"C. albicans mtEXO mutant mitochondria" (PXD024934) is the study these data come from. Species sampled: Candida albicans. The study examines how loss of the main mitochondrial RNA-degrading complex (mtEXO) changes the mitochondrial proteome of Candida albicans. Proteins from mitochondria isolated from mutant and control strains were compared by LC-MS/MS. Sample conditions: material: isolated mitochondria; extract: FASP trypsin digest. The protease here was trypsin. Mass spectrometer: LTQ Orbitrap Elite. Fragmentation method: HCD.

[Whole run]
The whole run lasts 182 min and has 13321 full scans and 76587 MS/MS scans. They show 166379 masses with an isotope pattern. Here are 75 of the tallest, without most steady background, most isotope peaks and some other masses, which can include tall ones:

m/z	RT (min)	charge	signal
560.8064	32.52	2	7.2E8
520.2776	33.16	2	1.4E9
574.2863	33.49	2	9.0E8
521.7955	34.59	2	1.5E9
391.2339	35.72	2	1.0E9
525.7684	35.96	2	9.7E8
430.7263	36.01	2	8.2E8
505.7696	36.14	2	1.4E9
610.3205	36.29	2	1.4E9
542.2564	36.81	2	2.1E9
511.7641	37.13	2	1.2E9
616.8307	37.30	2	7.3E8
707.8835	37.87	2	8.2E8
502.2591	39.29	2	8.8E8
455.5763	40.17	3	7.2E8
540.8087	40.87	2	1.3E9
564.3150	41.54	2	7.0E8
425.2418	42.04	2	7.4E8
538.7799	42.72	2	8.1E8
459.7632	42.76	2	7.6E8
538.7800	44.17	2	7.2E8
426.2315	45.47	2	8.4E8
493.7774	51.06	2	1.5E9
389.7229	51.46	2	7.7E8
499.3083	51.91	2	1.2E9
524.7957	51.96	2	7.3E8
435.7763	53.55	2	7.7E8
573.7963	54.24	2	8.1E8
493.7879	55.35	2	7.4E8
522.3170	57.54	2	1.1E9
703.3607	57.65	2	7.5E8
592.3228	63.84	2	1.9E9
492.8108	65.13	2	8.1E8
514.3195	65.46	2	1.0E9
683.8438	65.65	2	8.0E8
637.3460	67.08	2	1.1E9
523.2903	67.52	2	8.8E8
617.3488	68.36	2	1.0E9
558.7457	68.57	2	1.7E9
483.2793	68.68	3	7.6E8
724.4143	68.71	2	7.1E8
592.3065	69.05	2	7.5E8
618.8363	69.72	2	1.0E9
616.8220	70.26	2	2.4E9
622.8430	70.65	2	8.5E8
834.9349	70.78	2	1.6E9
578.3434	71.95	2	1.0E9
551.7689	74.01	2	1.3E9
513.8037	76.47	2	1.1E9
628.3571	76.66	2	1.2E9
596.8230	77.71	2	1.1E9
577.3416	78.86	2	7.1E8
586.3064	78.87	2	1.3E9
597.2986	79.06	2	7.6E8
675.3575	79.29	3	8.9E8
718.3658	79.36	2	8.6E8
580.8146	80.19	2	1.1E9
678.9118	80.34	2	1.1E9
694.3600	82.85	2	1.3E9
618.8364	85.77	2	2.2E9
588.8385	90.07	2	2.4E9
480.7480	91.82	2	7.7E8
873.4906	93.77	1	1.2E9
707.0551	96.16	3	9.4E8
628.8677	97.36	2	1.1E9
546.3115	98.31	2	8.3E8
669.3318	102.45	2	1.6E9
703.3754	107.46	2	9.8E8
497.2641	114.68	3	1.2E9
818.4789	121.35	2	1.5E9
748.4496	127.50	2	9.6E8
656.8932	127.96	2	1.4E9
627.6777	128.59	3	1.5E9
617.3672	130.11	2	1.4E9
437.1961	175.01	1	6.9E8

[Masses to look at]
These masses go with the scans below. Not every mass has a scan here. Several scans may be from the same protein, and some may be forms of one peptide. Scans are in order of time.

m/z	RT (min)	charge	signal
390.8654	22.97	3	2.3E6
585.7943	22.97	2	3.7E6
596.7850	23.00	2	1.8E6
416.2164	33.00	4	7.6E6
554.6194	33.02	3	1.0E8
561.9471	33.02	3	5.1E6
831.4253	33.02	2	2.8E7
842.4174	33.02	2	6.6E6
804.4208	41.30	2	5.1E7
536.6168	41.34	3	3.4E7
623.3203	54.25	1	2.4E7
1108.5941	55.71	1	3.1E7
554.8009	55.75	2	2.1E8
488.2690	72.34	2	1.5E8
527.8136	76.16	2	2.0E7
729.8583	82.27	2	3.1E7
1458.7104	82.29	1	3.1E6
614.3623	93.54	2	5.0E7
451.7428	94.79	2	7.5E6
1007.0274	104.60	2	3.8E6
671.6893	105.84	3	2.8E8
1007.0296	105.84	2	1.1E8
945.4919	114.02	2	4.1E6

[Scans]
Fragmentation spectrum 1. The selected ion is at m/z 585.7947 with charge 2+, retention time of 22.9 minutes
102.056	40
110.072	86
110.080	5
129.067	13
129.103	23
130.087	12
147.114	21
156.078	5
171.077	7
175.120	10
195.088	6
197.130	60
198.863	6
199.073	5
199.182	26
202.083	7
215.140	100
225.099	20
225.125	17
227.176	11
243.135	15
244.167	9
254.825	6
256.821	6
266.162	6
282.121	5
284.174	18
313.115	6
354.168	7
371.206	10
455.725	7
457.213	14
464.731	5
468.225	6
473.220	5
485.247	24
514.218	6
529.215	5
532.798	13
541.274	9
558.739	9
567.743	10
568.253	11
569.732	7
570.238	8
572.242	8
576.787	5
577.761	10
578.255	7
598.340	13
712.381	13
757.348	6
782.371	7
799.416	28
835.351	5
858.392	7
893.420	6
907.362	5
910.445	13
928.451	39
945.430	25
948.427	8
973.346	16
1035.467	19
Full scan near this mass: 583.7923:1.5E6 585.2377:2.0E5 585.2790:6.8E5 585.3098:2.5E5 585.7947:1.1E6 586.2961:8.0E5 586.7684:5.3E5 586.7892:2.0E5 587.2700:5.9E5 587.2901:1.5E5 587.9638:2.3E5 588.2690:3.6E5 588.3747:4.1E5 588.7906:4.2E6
Peak labels: 147.114 (y(1) +K) | 284.174 (y(2) +H) | 371.206 (y(3) +S) | 485.247 (y(4) +N) | 598.340 (y(5) +I) | 712.381 (y(6) +N) | 799.416 (y(7) +S) | 928.451 (y(8) +E) | 464.731 (y(8)++) | 243.135 (b(2) +EI) | 129.103 (y(1)-H2O) | 130.087 (y(1)-NH3) | 266.162 (y(2)-H2O) | 468.225 (y(4)-NH3) | 910.445 (y(8)-H2O) | 455.725 (y(8)-H2O++) | 225.125 (b(2)-H2O) | 354.168 (b(3)-H2O) | 782.371 (b(7)-H2O) | 102.056 (a(1)) | 215.140 (a(2)) | 576.787 (prec-H2O++) | 202.083 (internal SN) | 225.099 (internal SH) | 110.072 (H immonium)
Call: EIESNINSHK
ID confidence: 99%

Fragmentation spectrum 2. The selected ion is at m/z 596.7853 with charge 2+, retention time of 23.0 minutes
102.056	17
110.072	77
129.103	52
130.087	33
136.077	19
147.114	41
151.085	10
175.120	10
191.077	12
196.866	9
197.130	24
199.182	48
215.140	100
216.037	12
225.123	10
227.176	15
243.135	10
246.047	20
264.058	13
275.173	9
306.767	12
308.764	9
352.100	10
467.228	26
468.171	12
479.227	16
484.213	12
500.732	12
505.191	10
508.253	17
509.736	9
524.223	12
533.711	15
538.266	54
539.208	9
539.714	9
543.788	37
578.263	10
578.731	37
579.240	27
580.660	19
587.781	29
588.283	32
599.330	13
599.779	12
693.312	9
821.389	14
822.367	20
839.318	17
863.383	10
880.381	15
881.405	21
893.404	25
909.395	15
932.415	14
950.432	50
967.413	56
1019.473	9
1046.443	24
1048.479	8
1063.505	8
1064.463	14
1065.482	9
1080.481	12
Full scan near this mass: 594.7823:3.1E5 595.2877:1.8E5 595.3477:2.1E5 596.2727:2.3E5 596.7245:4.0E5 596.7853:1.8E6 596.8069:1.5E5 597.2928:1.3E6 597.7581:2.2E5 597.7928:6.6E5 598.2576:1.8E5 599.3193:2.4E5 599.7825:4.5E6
Compared with scan 1, this peptide measures about 21.98 Da heavier. Recurring here: scan 1's b(2) and y(1). Moved by the same mass: scan 1's y(8) to 950.432.
Peak labels: 147.114 (y(1) +K) | 950.432 (y(8)) | 1063.505 (y(9) +I) | 243.135 (b(2) +EI) | 822.367 (b(7)) | 909.395 (b(8) +S) | 1046.443 (b(9) +H) | 129.103 (y(1)-H2O) | 130.087 (y(1)-NH3) | 932.415 (y(8)-H2O) | 225.123 (b(2)-H2O) | 102.056 (a(1)) | 215.140 (a(2)) | 881.405 (a(8)) | 587.781 (prec-H2O++) | 110.072 (H immonium) | 588.283 (prec-H2O++ M+1)
Call: EIESNINSHK, carrying a sodium ion in place of a proton (+21.982 Da) at an undetermined site
ID confidence: 90%

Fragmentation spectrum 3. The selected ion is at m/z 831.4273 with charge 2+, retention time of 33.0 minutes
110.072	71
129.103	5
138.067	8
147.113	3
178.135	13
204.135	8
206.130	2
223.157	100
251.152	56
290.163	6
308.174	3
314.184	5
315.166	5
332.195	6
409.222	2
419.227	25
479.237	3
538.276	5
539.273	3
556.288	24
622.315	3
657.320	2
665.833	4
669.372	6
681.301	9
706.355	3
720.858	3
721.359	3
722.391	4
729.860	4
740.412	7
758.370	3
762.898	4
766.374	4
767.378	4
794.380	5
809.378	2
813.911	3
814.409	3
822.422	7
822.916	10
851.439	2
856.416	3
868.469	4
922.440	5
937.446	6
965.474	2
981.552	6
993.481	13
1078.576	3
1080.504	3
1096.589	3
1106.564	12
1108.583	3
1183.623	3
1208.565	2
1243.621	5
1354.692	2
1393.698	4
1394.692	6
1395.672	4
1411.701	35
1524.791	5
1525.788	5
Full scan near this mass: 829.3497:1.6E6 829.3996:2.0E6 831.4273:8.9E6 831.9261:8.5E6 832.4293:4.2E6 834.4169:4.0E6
Peak labels: 147.113 (y(1) +K) | 204.135 (y(2) +G) | 332.195 (y(3) +Q) | 419.227 (y(4) +S) | 556.288 (y(5) +H) | 669.372 (y(6) +L) | 740.412 (y(7) +A) | 868.469 (y(8) +Q) | 981.552 (y(9) +I) | 1096.589 (y(10) +D) | 1183.623 (y(11) +S) | 1354.692 (y(13) +GN) | 1411.701 (y(14) +G) | 706.355 (y(14)++) | 1524.791 (y(15) +I) | 762.898 (y(15)++) | 251.152 (b(2) +HI) | 308.174 (b(3) +G) | 479.237 (b(5) +GN) | 681.301 (b(7) +SD) | 794.380 (b(8) +I) | 922.440 (b(9) +Q) | 993.481 (b(10) +A) | 1106.564 (b(11) +L) | 1243.621 (b(12) +H) | 622.315 (b(12)++) | 665.833 (b(13)++ +S) | 729.860 (b(14)++ +Q) | 758.370 (b(15)++ +G) | 129.103 (y(1)-H2O) | 314.184 (y(3)-H2O) | 315.166 (y(3)-NH3) | 538.276 (y(5)-H2O) | 722.391 (y(7)-H2O) | 851.439 (y(8)-NH3) | 1078.576 (y(10)-H2O) | 1393.698 (y(14)-H2O) | 1394.692 (y(14)-NH3) | 290.163 (b(3)-H2O) | 657.320 (b(13)-NH3++) | 720.858 (b(14)-H2O++) | 721.359 (b(14)-NH3++) | 223.157 (a(2)) | 822.422 (prec-H2O++) | 822.916 (prec-NH3++) | 409.222 (internal ALHS) | 110.072 (H immonium) | 1525.788 (y(15) M+1)
Call: HIGGNSDIQALHSQGK
ID confidence: 99%

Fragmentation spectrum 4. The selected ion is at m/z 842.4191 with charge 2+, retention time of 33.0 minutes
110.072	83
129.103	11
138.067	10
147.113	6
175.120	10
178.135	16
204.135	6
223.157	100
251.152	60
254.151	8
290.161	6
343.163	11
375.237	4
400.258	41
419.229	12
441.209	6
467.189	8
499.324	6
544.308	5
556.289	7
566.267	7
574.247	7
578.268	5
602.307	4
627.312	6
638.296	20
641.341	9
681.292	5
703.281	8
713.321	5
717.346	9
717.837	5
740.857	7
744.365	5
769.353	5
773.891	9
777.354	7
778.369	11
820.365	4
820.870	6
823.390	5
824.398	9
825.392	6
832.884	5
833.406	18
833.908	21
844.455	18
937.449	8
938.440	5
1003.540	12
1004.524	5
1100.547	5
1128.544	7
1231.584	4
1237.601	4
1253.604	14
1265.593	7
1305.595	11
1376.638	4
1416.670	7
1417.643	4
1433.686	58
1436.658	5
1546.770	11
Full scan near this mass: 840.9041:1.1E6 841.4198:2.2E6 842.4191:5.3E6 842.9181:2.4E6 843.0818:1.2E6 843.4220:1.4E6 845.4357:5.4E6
Relative to scan 3, the neutral mass is about 21.98 Da heavier. Shared peaks include that scan's b(2), y(1), y(2), y(4) and y(5). Shifted by that mass, divided by the ion's charge: that scan's b(7) to 703.281, b(11) to 1128.544, b(12) to 1265.593, b(14)++ to 740.857, b(15)++ to 769.353.
Peak labels: 147.113 (y(1) +K) | 204.135 (y(2) +G) | 419.229 (y(4) +SQ) | 556.289 (y(5) +H) | 1376.638 (y(13)) | 1433.686 (y(14) +G) | 717.346 (y(14)++) | 1546.770 (y(15) +I) | 773.891 (y(15)++) | 251.152 (b(2) +HI) | 566.267 (b(6)) | 703.281 (b(7) +D[Cation:Na]) | 1128.544 (b(11)) | 1265.593 (b(12) +H) | 740.857 (b(14)++ +SQ) | 769.353 (b(15)++ +G) | 129.103 (y(1)-H2O) | 1100.547 (y(10)-H2O) | 1416.670 (y(14)-NH3) | 290.161 (b(3)-H2O) | 223.157 (a(2)) | 833.406 (prec-H2O++) | 833.908 (prec-NH3++) | 110.072 (H immonium)
Call: HIGGNSDIQALHSQGK and a sodium ion in place of a proton (+21.982 Da), position not fixed by the fragments
ID confidence: 90%

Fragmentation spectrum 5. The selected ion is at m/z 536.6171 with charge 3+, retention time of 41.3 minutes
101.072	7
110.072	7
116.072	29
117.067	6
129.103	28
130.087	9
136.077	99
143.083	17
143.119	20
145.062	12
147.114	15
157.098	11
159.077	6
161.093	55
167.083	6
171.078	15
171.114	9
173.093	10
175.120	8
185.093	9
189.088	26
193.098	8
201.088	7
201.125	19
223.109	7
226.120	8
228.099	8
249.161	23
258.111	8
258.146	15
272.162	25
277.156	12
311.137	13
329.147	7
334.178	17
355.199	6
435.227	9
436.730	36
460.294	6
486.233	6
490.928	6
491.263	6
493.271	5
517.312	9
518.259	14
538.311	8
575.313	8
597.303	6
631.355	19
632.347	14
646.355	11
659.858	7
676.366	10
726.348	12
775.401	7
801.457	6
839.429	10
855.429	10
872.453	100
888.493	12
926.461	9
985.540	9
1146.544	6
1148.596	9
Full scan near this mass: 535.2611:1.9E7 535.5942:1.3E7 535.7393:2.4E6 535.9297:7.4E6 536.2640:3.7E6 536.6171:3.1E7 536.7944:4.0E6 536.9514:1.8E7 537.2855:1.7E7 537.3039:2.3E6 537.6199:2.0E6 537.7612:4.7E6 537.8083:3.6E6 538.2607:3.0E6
Peak labels: 147.114 (y(1) +K) | 518.259 (y(4) +NQE) | 646.355 (y(5) +K) | 775.401 (y(6) +E) | 872.453 (y(7) +P) | 436.730 (y(7)++) | 985.540 (y(8) +I) | 493.271 (y(8)++) | 1148.596 (y(9) +Y) | 659.858 (y(11)++ +GI) | 189.088 (b(2) +TS) | 129.103 (y(1)-H2O) | 130.087 (y(1)-NH3) | 258.146 (y(2)-H2O) | 855.429 (y(7)-NH3) | 171.078 (b(2)-H2O) | 329.147 (b(4)-H2O) | 161.093 (a(2)) | 143.119 (internal GI-CO) | 159.077 (internal TG) | 171.114 (internal GI) | 249.161 (internal IY-CO) | 258.111 (internal QE) | 272.162 (internal TGI) | 277.156 (internal IY) | 334.178 (internal GIY) | 355.199 (internal PEK) | 435.227 (internal TGIY) | 597.303 (internal PEKNQ) | 726.348 (internal PEKNQE) | 101.072 (Q immonium) | 136.077 (Y immonium)
Call: TSTGIYIPEKNQEK
ID confidence: 99%
Probable co-eluting peptide: SGLAEGYSYTDANKK [z=3] - 145.062 (b(2)) | 460.294 (y(4)) | 676.366 (y(6)) | 839.429 (y(7)) | 926.461 (y(8)) | 1146.544 (y(10))

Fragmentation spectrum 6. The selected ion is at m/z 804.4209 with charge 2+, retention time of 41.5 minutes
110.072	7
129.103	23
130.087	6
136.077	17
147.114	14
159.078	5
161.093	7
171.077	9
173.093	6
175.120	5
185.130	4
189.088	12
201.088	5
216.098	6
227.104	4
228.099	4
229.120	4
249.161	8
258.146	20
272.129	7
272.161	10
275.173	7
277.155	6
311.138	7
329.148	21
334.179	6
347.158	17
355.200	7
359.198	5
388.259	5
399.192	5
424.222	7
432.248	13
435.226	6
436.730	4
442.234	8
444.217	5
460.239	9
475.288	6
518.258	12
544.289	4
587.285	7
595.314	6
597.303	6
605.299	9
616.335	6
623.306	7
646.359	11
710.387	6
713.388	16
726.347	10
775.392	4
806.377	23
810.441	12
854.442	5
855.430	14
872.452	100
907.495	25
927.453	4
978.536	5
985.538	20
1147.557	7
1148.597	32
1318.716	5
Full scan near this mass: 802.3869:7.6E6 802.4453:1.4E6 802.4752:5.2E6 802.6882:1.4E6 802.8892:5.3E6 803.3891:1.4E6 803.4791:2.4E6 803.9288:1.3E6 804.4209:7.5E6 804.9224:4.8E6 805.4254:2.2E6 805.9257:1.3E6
The same neutral mass as scan 5, at another charge and at about the same time. The peaks in common include scan 5's y(1), y(4), y(5), y(6), y(7), y(7)++, y(8) and y(9).
Peak labels: 147.114 (y(1) +K) | 518.258 (y(4) +NQE) | 646.359 (y(5) +K) | 775.392 (y(6) +E) | 872.452 (y(7) +P) | 436.730 (y(7)++) | 985.538 (y(8) +I) | 1148.597 (y(9) +Y) | 1318.716 (y(11) +GI) | 710.387 (y(12)++ +T) | 189.088 (b(2) +TS) | 347.158 (b(4) +TG) | 460.239 (b(5) +I) | 623.306 (b(6) +Y) | 129.103 (y(1)-H2O) | 130.087 (y(1)-NH3) | 258.146 (y(2)-H2O) | 854.442 (y(7)-H2O) | 855.430 (y(7)-NH3) | 171.077 (b(2)-H2O) | 272.129 (b(3)-H2O) | 329.148 (b(4)-H2O) | 442.234 (b(5)-H2O) | 605.299 (b(6)-H2O) | 161.093 (a(2)) | 432.248 (a(5)) | 595.314 (a(6)) | 159.078 (internal TG) | 227.104 (internal PE) | 249.161 (internal IY-CO) | 272.161 (internal TGI) | 277.155 (internal IY) | 334.179 (internal GIY) | 355.200 (internal PEK) | 435.226 (internal TGIY) | 597.303 (internal PEKNQ) | 726.347 (internal PEKNQE) | 136.077 (Y immonium)
Call: TSTGIYIPEKNQEK
ID confidence: 99%

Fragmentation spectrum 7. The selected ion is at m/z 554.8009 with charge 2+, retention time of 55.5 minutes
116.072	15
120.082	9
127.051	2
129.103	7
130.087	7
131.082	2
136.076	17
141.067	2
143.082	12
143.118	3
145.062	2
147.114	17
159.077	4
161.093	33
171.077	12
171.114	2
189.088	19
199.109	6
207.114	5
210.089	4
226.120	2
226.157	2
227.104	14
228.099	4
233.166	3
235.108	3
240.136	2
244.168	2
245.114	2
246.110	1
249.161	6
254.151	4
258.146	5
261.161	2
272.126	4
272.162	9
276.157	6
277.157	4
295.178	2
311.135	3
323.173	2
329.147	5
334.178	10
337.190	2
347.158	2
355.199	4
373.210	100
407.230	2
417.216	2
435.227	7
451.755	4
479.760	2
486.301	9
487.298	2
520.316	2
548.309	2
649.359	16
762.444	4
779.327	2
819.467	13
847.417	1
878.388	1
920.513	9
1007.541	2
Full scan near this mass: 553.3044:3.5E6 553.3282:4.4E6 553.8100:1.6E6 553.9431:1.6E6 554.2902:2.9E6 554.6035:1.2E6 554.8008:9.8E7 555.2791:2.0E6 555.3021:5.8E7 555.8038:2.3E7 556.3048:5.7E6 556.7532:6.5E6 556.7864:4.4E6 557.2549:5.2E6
Against scan 6, this peptide measures about 499.24 Da lighter. Recurring here: that scan's b(2), b(4) and y(1). Shifted by that mass: scan 6's y(6) to 276.157 (y(2) here), y(7) to 373.210 (y(3) here), y(9) to 649.359 (y(5) here), y(11) to 819.467 (y(7) here).
Peak labels: 147.114 (y(1) +K) | 276.157 (y(2) +E) | 373.210 (y(3) +P) | 649.359 (y(5) +YI) | 762.444 (y(6) +I) | 819.467 (y(7) +G) | 920.513 (y(8) +T) | 1007.541 (y(9) +S) | 189.088 (b(2) +TS) | 347.158 (b(4) +TG) | 129.103 (y(1)-H2O) | 130.087 (y(1)-NH3) | 258.146 (y(2)-H2O) | 355.199 (y(3)-H2O) | 451.755 (y(8)-H2O++) | 171.077 (b(2)-H2O) | 272.126 (b(3)-H2O) | 329.147 (b(4)-H2O) | 161.093 (a(2)) | 131.082 (internal TG-CO) | 141.067 (internal TG-H2O) | 143.118 (internal GI-CO) | 159.077 (internal TG) | 171.114 (internal GI) | 199.109 (internal PE-CO) | 227.104 (internal PE) | 228.099 (internal STG-H2O) | 246.110 (internal STG) | 249.161 (internal IY-CO) | 254.151 (internal TGI-H2O) | 272.162 (internal TGI) | 277.157 (internal IY) | 334.178 (internal GIY) | 435.227 (internal TGIY) | 136.076 (Y immonium)
Call: TSTGIYIPEK
ID confidence: 99%

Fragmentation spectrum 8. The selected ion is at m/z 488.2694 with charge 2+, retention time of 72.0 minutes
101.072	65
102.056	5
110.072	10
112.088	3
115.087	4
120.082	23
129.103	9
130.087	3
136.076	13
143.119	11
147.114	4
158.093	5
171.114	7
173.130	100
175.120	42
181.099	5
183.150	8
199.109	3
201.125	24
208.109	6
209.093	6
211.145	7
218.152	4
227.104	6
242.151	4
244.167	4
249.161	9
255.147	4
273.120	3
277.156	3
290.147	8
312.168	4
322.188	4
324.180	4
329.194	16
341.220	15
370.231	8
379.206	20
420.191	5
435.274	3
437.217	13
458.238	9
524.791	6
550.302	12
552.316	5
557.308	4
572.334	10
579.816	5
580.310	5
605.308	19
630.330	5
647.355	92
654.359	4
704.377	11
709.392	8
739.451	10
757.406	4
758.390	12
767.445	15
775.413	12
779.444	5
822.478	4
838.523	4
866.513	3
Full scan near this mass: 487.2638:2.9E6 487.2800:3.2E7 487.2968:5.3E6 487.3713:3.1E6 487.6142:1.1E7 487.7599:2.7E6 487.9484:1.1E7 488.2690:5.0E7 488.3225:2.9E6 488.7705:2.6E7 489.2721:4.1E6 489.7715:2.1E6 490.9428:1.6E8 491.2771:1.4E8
Peak labels: 175.120 (y(1) +R) | 290.147 (y(2) +D) | 437.217 (y(3) +F) | 550.302 (y(4) +L) | 647.355 (y(5) +P) | 324.180 (y(5)++) | 775.413 (y(6) +Q) | 201.125 (b(2) +SL) | 158.093 (y(1)-NH3) | 273.120 (y(2)-NH3) | 420.191 (y(3)-NH3) | 630.330 (y(5)-NH3) | 757.406 (y(6)-H2O) | 758.390 (y(6)-NH3) | 379.206 (y(6)-H2O++) | 173.130 (a(2)) | 183.150 (internal PL-CO) | 211.145 (internal PL) | 242.151 (internal LQ) | 101.072 (Q immonium) | 112.088 (R-NH3 immonium) | 120.082 (F immonium)
Call: SLQPLFDR
ID confidence: 99%

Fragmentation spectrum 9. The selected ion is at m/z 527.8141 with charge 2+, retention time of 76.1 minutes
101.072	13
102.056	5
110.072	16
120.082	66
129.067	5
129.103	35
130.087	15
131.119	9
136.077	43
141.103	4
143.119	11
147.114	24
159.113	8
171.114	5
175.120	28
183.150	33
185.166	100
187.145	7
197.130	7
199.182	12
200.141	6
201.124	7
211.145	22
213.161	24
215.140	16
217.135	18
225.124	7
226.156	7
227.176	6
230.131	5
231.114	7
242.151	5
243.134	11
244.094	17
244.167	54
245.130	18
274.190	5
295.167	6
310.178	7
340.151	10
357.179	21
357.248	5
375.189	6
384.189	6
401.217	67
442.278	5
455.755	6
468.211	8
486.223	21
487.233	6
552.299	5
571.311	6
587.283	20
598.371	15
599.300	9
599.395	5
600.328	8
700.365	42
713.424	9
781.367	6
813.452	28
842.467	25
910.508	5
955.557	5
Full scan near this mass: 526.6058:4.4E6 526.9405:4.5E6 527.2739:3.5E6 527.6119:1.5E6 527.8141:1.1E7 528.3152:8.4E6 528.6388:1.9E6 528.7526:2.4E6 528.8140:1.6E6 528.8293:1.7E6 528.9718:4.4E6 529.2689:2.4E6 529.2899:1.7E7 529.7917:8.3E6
Peak labels: 147.114 (y(1) +K) | 244.167 (y(2) +P) | 357.248 (y(3) +I) | 713.424 (y(6) +LDQ) | 842.467 (y(7) +E) | 955.557 (y(8) +I) | 213.161 (b(2) +VI) | 129.103 (y(1)-H2O) | 130.087 (y(1)-NH3) | 226.156 (y(2)-H2O) | 185.166 (a(2)) | 357.179 (internal LDQ) | 486.223 (internal ELDQ) | 101.072 (Q immonium) | 102.056 (E immonium)
Call: VIELDQIPK
ID confidence: 99%

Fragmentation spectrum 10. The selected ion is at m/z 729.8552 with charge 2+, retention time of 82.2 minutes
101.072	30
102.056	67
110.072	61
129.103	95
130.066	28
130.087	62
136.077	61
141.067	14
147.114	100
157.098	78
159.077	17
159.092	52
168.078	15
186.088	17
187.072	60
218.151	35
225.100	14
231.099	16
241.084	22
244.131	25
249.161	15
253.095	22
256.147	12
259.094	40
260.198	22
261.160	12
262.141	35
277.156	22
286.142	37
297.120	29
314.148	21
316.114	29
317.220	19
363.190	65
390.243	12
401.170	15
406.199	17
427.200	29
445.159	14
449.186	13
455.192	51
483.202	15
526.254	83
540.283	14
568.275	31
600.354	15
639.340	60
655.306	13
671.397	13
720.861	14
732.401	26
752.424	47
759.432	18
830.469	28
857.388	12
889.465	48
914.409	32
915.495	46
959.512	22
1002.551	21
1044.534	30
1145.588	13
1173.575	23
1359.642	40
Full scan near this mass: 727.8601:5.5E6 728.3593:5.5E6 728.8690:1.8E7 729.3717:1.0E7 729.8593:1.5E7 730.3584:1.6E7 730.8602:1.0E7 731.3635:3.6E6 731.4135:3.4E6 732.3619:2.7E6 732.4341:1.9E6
Peak labels: 147.114 (y(1) +K) | 262.141 (y(2) +D) | 363.190 (y(3) +T) | 526.254 (y(4) +Y) | 639.340 (y(5) +L) | 752.424 (y(6) +L) | 915.495 (y(7) +Y) | 1044.534 (y(8) +E) | 1173.575 (y(9) +E) | 1359.642 (y(11) +GE) | 157.098 (b(2) +VG) | 286.142 (b(3) +E) | 130.087 (y(1)-NH3) | 244.131 (y(2)-H2O) | 129.103 (a(2)) | 159.077 (internal GE-CO) | 187.072 (internal GE) | 231.099 (internal EE-CO) | 241.084 (internal EE-H2O) | 249.161 (internal YL-CO) | 259.094 (internal EE) | 277.156 (internal YL) | 316.114 (internal GEE) | 390.243 (internal YLL) | 406.199 (internal EYL) | 445.159 (internal GEEE) | 102.056 (E immonium) | 136.077 (Y immonium)
Call: VGEEEYLLYTDK
ID confidence: 99%
Probable co-eluting peptide: QGQWEAAEEIVAK [z=2] - 186.088 (b(2)) | 218.151 (y(2)) | 314.148 (b(3)) | 317.220 (y(3)) | 759.432 (y(7)) | 830.469 (y(8)) | 959.512 (y(9)) | 1145.588 (y(10))

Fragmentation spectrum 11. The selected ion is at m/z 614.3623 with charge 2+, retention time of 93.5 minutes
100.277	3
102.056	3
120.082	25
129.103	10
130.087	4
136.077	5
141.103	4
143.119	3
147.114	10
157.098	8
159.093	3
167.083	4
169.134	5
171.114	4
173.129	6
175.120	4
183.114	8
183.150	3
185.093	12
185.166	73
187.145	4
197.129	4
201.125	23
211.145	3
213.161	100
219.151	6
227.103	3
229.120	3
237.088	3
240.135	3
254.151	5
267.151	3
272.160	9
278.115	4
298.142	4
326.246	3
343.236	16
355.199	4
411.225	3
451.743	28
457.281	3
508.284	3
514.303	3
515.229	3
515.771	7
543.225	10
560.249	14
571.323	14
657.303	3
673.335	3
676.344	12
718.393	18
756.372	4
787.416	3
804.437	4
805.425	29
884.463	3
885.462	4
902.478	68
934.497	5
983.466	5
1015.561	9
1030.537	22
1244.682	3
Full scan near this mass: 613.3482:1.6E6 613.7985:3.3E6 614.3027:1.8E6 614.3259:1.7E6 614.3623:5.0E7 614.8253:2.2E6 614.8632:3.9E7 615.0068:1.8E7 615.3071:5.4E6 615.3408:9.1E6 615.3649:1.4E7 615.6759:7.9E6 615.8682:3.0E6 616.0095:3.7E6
Peak labels: 147.114 (y(1) +K) | 343.236 (y(3) +PV) | 457.281 (y(4) +N) | 514.303 (y(5) +G) | 571.323 (y(6) +G) | 718.393 (y(7) +F) | 805.425 (y(8) +S) | 902.478 (y(9) +P) | 451.743 (y(9)++) | 1015.561 (y(10) +L) | 508.284 (y(10)++) | 213.161 (b(2) +VL) | 326.246 (b(3) +L) | 129.103 (y(1)-H2O) | 130.087 (y(1)-NH3) | 787.416 (y(8)-H2O) | 884.463 (y(9)-H2O) | 185.166 (a(2)) | 157.098 (internal PS-CO) | 167.083 (internal PS-H2O) | 169.134 (internal PV-CO) | 183.150 (internal LP-CO) | 185.093 (internal PS) | 197.129 (internal PV) | 211.145 (internal LP) | 560.249 (internal PSFGGN) | 120.082 (F immonium)
Call: VLLPSFGGNPVK
ID confidence: 99%

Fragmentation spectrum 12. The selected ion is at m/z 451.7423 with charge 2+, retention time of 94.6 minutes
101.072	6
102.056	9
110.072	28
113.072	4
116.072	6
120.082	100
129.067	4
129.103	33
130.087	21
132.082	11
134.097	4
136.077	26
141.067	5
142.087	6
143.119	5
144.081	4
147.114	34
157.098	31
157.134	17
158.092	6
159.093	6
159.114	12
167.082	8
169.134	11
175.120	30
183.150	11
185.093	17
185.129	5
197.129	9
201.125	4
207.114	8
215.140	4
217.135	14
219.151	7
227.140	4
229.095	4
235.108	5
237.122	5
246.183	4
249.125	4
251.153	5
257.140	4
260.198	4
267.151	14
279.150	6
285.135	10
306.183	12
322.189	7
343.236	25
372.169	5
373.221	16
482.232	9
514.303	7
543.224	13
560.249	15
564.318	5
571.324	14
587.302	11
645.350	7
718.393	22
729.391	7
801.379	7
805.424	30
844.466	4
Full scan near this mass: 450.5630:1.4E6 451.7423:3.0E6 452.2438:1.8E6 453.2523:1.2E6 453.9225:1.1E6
Relative to scan 11, this peptide measures about 325.24 Da lighter. Recurring here: scan 11's y(1), y(3), y(5), y(6), y(7) and y(8).
Peak labels: 147.114 (y(1) +K) | 246.183 (y(2) +V) | 343.236 (y(3) +P) | 514.303 (y(5) +GN) | 571.324 (y(6) +G) | 718.393 (y(7) +F) | 805.424 (y(8) +S) | 185.093 (b(2) +PS) | 560.249 (b(6)) | 129.103 (y(1)-H2O) | 130.087 (y(1)-NH3) | 167.082 (b(2)-H2O) | 543.224 (b(6)-NH3) | 157.098 (a(2)) | 169.134 (internal PV-CO) | 197.129 (internal PV) | 207.114 (internal SF-CO) | 229.095 (internal GGN) | 235.108 (internal SF) | 120.082 (F immonium)
Call: PSFGGNPVK
ID confidence: 99%

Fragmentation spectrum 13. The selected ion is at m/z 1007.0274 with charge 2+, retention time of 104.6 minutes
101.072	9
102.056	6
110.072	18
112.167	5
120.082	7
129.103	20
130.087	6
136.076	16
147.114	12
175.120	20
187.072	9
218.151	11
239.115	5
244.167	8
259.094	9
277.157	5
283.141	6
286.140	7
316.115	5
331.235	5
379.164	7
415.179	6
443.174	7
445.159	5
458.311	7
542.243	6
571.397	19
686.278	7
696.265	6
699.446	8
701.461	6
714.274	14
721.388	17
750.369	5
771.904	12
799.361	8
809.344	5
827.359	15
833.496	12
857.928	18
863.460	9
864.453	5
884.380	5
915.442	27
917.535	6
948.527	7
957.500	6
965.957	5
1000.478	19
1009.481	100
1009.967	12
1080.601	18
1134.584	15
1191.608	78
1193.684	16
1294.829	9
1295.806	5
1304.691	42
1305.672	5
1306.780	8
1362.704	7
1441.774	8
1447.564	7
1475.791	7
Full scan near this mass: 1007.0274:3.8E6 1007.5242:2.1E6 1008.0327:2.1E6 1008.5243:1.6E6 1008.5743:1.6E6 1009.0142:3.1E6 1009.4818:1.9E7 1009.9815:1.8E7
Against scan 10, the neutral mass is about 554.34 Da heavier. Recurring here: scan 10's b(3) and y(1). Moved by the same mass: that scan's y(3) to 917.535 (y(8) here), y(4) to 1080.601 (y(9) here), y(5) to 1193.684 (y(10) here), y(6) to 1306.780 (y(11) here).
Peak labels: 147.114 (y(1) +K) | 218.151 (y(2) +A) | 331.235 (y(3) +L) | 701.461 (y(6) +KEI) | 917.535 (y(8) +TD) | 1080.601 (y(9) +Y) | 1193.684 (y(10) +L) | 1306.780 (y(11) +L) | 864.453 (y(14)++ +EEY) | 957.500 (y(16)++ +GE) | 286.140 (b(3) +VGE) | 415.179 (b(4) +E) | 130.087 (y(1)-NH3) | 915.442 (b(8)-H2O) | 129.103 (a(2)) | 316.115 (internal GEE) | 445.159 (internal GEEE) | 102.056 (E immonium) | 136.076 (Y immonium)
Call: VGEEEYLLYTDKEILAK
ID confidence: 99%

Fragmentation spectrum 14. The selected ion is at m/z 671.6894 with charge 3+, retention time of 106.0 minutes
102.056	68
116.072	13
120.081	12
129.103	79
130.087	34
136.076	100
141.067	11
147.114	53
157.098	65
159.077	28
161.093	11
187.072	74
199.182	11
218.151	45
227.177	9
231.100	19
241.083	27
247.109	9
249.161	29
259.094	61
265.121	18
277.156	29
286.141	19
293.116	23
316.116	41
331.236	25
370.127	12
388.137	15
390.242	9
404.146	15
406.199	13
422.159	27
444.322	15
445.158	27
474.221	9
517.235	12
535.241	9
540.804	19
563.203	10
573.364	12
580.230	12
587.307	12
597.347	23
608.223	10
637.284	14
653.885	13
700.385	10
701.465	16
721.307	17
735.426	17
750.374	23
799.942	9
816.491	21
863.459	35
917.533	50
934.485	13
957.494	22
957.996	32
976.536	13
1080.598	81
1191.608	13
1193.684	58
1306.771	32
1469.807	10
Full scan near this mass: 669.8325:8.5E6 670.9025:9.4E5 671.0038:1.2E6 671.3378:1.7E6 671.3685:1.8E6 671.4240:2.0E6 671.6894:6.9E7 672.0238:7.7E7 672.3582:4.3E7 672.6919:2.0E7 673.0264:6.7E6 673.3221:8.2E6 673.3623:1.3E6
Same neutral mass as scan 13, in a different charge state. Shared peaks include that scan's y(2), y(3), y(6), y(8), y(9), y(10), y(11) and y(16)++.
Peak labels: 147.114 (y(1) +K) | 218.151 (y(2) +A) | 331.236 (y(3) +L) | 444.322 (y(4) +I) | 573.364 (y(5) +E) | 701.465 (y(6) +K) | 816.491 (y(7) +D) | 917.533 (y(8) +T) | 1080.598 (y(9) +Y) | 540.804 (y(9)++) | 1193.684 (y(10) +L) | 597.347 (y(10)++) | 1306.771 (y(11) +L) | 653.885 (y(11)++) | 735.426 (y(12)++ +Y) | 799.942 (y(13)++ +E) | 957.494 (y(16)++ +GEE) | 157.098 (b(2) +VG) | 286.141 (b(3) +E) | 130.087 (y(1)-NH3) | 129.103 (a(2)) | 159.077 (internal GE-CO) | 187.072 (internal GE) | 199.182 (internal LL-CO) | 227.177 (internal LL) | 231.100 (internal EE-CO) | 241.083 (internal EE-H2O) | 247.109 (internal YT-H2O) | 249.161 (internal YL-CO) | 259.094 (internal EE) | 265.121 (internal YT) | 277.156 (internal YL) | 293.116 (internal EY) | 316.116 (internal GEE) | 370.127 (internal EEE-H2O) | 388.137 (internal EEE) | 390.242 (internal YLL) | 404.146 (internal EEY-H2O) | 406.199 (internal EYL) | 422.159 (internal EEY) | 445.158 (internal GEEE) | 474.221 (internal TDKE) | 535.241 (internal EEYL) | 102.056 (E immonium) | 136.076 (Y immonium) | 957.996 (y(16)++ M+1)
Call: VGEEEYLLYTDKEILAK
ID confidence: 99%

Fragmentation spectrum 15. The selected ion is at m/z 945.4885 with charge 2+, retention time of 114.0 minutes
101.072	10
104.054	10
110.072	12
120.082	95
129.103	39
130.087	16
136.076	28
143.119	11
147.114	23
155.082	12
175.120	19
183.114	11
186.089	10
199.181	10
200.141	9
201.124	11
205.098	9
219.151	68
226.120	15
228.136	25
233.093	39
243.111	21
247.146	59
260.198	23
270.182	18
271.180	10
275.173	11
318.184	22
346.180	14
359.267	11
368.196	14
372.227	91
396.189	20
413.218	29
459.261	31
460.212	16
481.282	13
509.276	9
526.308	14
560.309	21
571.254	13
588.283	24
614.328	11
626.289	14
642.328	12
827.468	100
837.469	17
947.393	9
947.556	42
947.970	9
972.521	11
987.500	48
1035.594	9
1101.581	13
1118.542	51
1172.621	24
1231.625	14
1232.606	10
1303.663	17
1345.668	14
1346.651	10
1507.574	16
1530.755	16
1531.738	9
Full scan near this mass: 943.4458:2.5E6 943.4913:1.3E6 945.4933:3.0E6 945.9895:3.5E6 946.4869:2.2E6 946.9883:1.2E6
Peak labels: 147.114 (y(1) +K) | 275.173 (y(3) +GA) | 372.227 (y(4) +P) | 459.261 (y(5) +S) | 560.309 (y(6) +T) | 827.468 (y(9) +PGL) | 987.500 (y(10) +C[Carbamidomethyl]) | 1118.542 (y(11) +M) | 1231.625 (y(12) +I) | 1345.668 (y(13) +N) | 1530.755 (y(16) +GGA) | 247.146 (b(2) +FV) | 129.103 (y(1)-H2O) | 130.087 (y(1)-NH3) | 200.141 (y(2)-H2O) | 201.124 (y(2)-NH3) | 642.328 (b(7)-NH3) | 219.151 (a(2)) | 155.082 (internal PG) | 186.089 (internal AN) | 226.120 (internal PGA) | 228.136 (internal NI) | 243.111 (internal GAN) | 270.182 (internal VLG) | 104.054 (M immonium) | 120.082 (F immonium)
Call: FVLGGANIMC[Carbamidomethyl]PGLTSPGAK
ID confidence: 99%

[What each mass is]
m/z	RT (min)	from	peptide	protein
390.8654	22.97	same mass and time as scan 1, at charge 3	EIESNINSHK	Glutaredoxin domain-containing protein (Q5AH29)
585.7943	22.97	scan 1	EIESNINSHK	Glutaredoxin domain-containing protein (Q5AH29)
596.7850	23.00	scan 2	EIESNINSHK plus a sodium ion in place of a proton (+21.982 Da), site not determined	Glutaredoxin domain-containing protein (Q5AH29)
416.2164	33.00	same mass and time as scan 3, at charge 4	HIGGNSDIQALHSQGK	Glutaredoxin domain-containing protein (Q5AH29)
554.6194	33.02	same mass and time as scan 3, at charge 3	HIGGNSDIQALHSQGK	Glutaredoxin domain-containing protein (Q5AH29)
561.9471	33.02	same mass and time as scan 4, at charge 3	HIGGNSDIQALHSQGK with a sodium ion in place of a proton (+21.982 Da); the site is not settled	Glutaredoxin domain-containing protein (Q5AH29)
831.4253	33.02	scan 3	HIGGNSDIQALHSQGK	Glutaredoxin domain-containing protein (Q5AH29)
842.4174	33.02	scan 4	HIGGNSDIQALHSQGK and a sodium ion in place of a proton (+21.982 Da), position not fixed by the fragments	Glutaredoxin domain-containing protein (Q5AH29)
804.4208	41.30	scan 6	TSTGIYIPEKNQEK	10 kDa heat shock protein, mitochondrial (A0A1D8PFU8)
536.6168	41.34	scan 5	TSTGIYIPEKNQEK	10 kDa heat shock protein, mitochondrial (A0A1D8PFU8)
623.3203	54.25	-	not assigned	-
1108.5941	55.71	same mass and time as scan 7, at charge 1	TSTGIYIPEK	10 kDa heat shock protein, mitochondrial (A0A1D8PFU8)
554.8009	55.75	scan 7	TSTGIYIPEK	10 kDa heat shock protein, mitochondrial (A0A1D8PFU8)
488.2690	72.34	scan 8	SLQPLFDR	10 kDa heat shock protein, mitochondrial (A0A1D8PFU8)
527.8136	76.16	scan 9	VIELDQIPK	Glutaredoxin domain-containing protein (Q5AH29)
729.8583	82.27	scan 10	VGEEEYLLYTDK	10 kDa heat shock protein, mitochondrial (A0A1D8PFU8)
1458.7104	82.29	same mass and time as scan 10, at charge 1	VGEEEYLLYTDK	10 kDa heat shock protein, mitochondrial (A0A1D8PFU8)
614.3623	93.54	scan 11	VLLPSFGGNPVK	10 kDa heat shock protein, mitochondrial (A0A1D8PFU8)
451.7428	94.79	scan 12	PSFGGNPVK	10 kDa heat shock protein, mitochondrial (A0A1D8PFU8)
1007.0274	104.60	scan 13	VGEEEYLLYTDKEILAK	10 kDa heat shock protein, mitochondrial (A0A1D8PFU8)
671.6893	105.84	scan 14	VGEEEYLLYTDKEILAK	10 kDa heat shock protein, mitochondrial (A0A1D8PFU8)
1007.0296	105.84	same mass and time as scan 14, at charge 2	VGEEEYLLYTDKEILAK	10 kDa heat shock protein, mitochondrial (A0A1D8PFU8)
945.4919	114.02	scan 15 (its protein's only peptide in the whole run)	FVLGGANIMC[Carbamidomethyl]PGLTSPGAK	Translation machinery-associated protein 20 (Q5A199) (rests on one peptide)

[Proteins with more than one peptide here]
- Scans 1, 2, 3, 4 and 9: 3 peptides of Glutaredoxin domain-containing protein (CAALFM_C702080WA, Q5AH29). These scans cover residues 64-73, 101-109 and 135-150 of its 156 residues.
- Scans 5, 6, 7, 8, 10, 11, 12, 13 and 14: 7 peptides of 10 kDa heat shock protein, mitochondrial (CAALFM_C114090WA, A0A1D8PFU8). These scans cover residues 10-17, 29-42 and 74-102 of its 106 residues.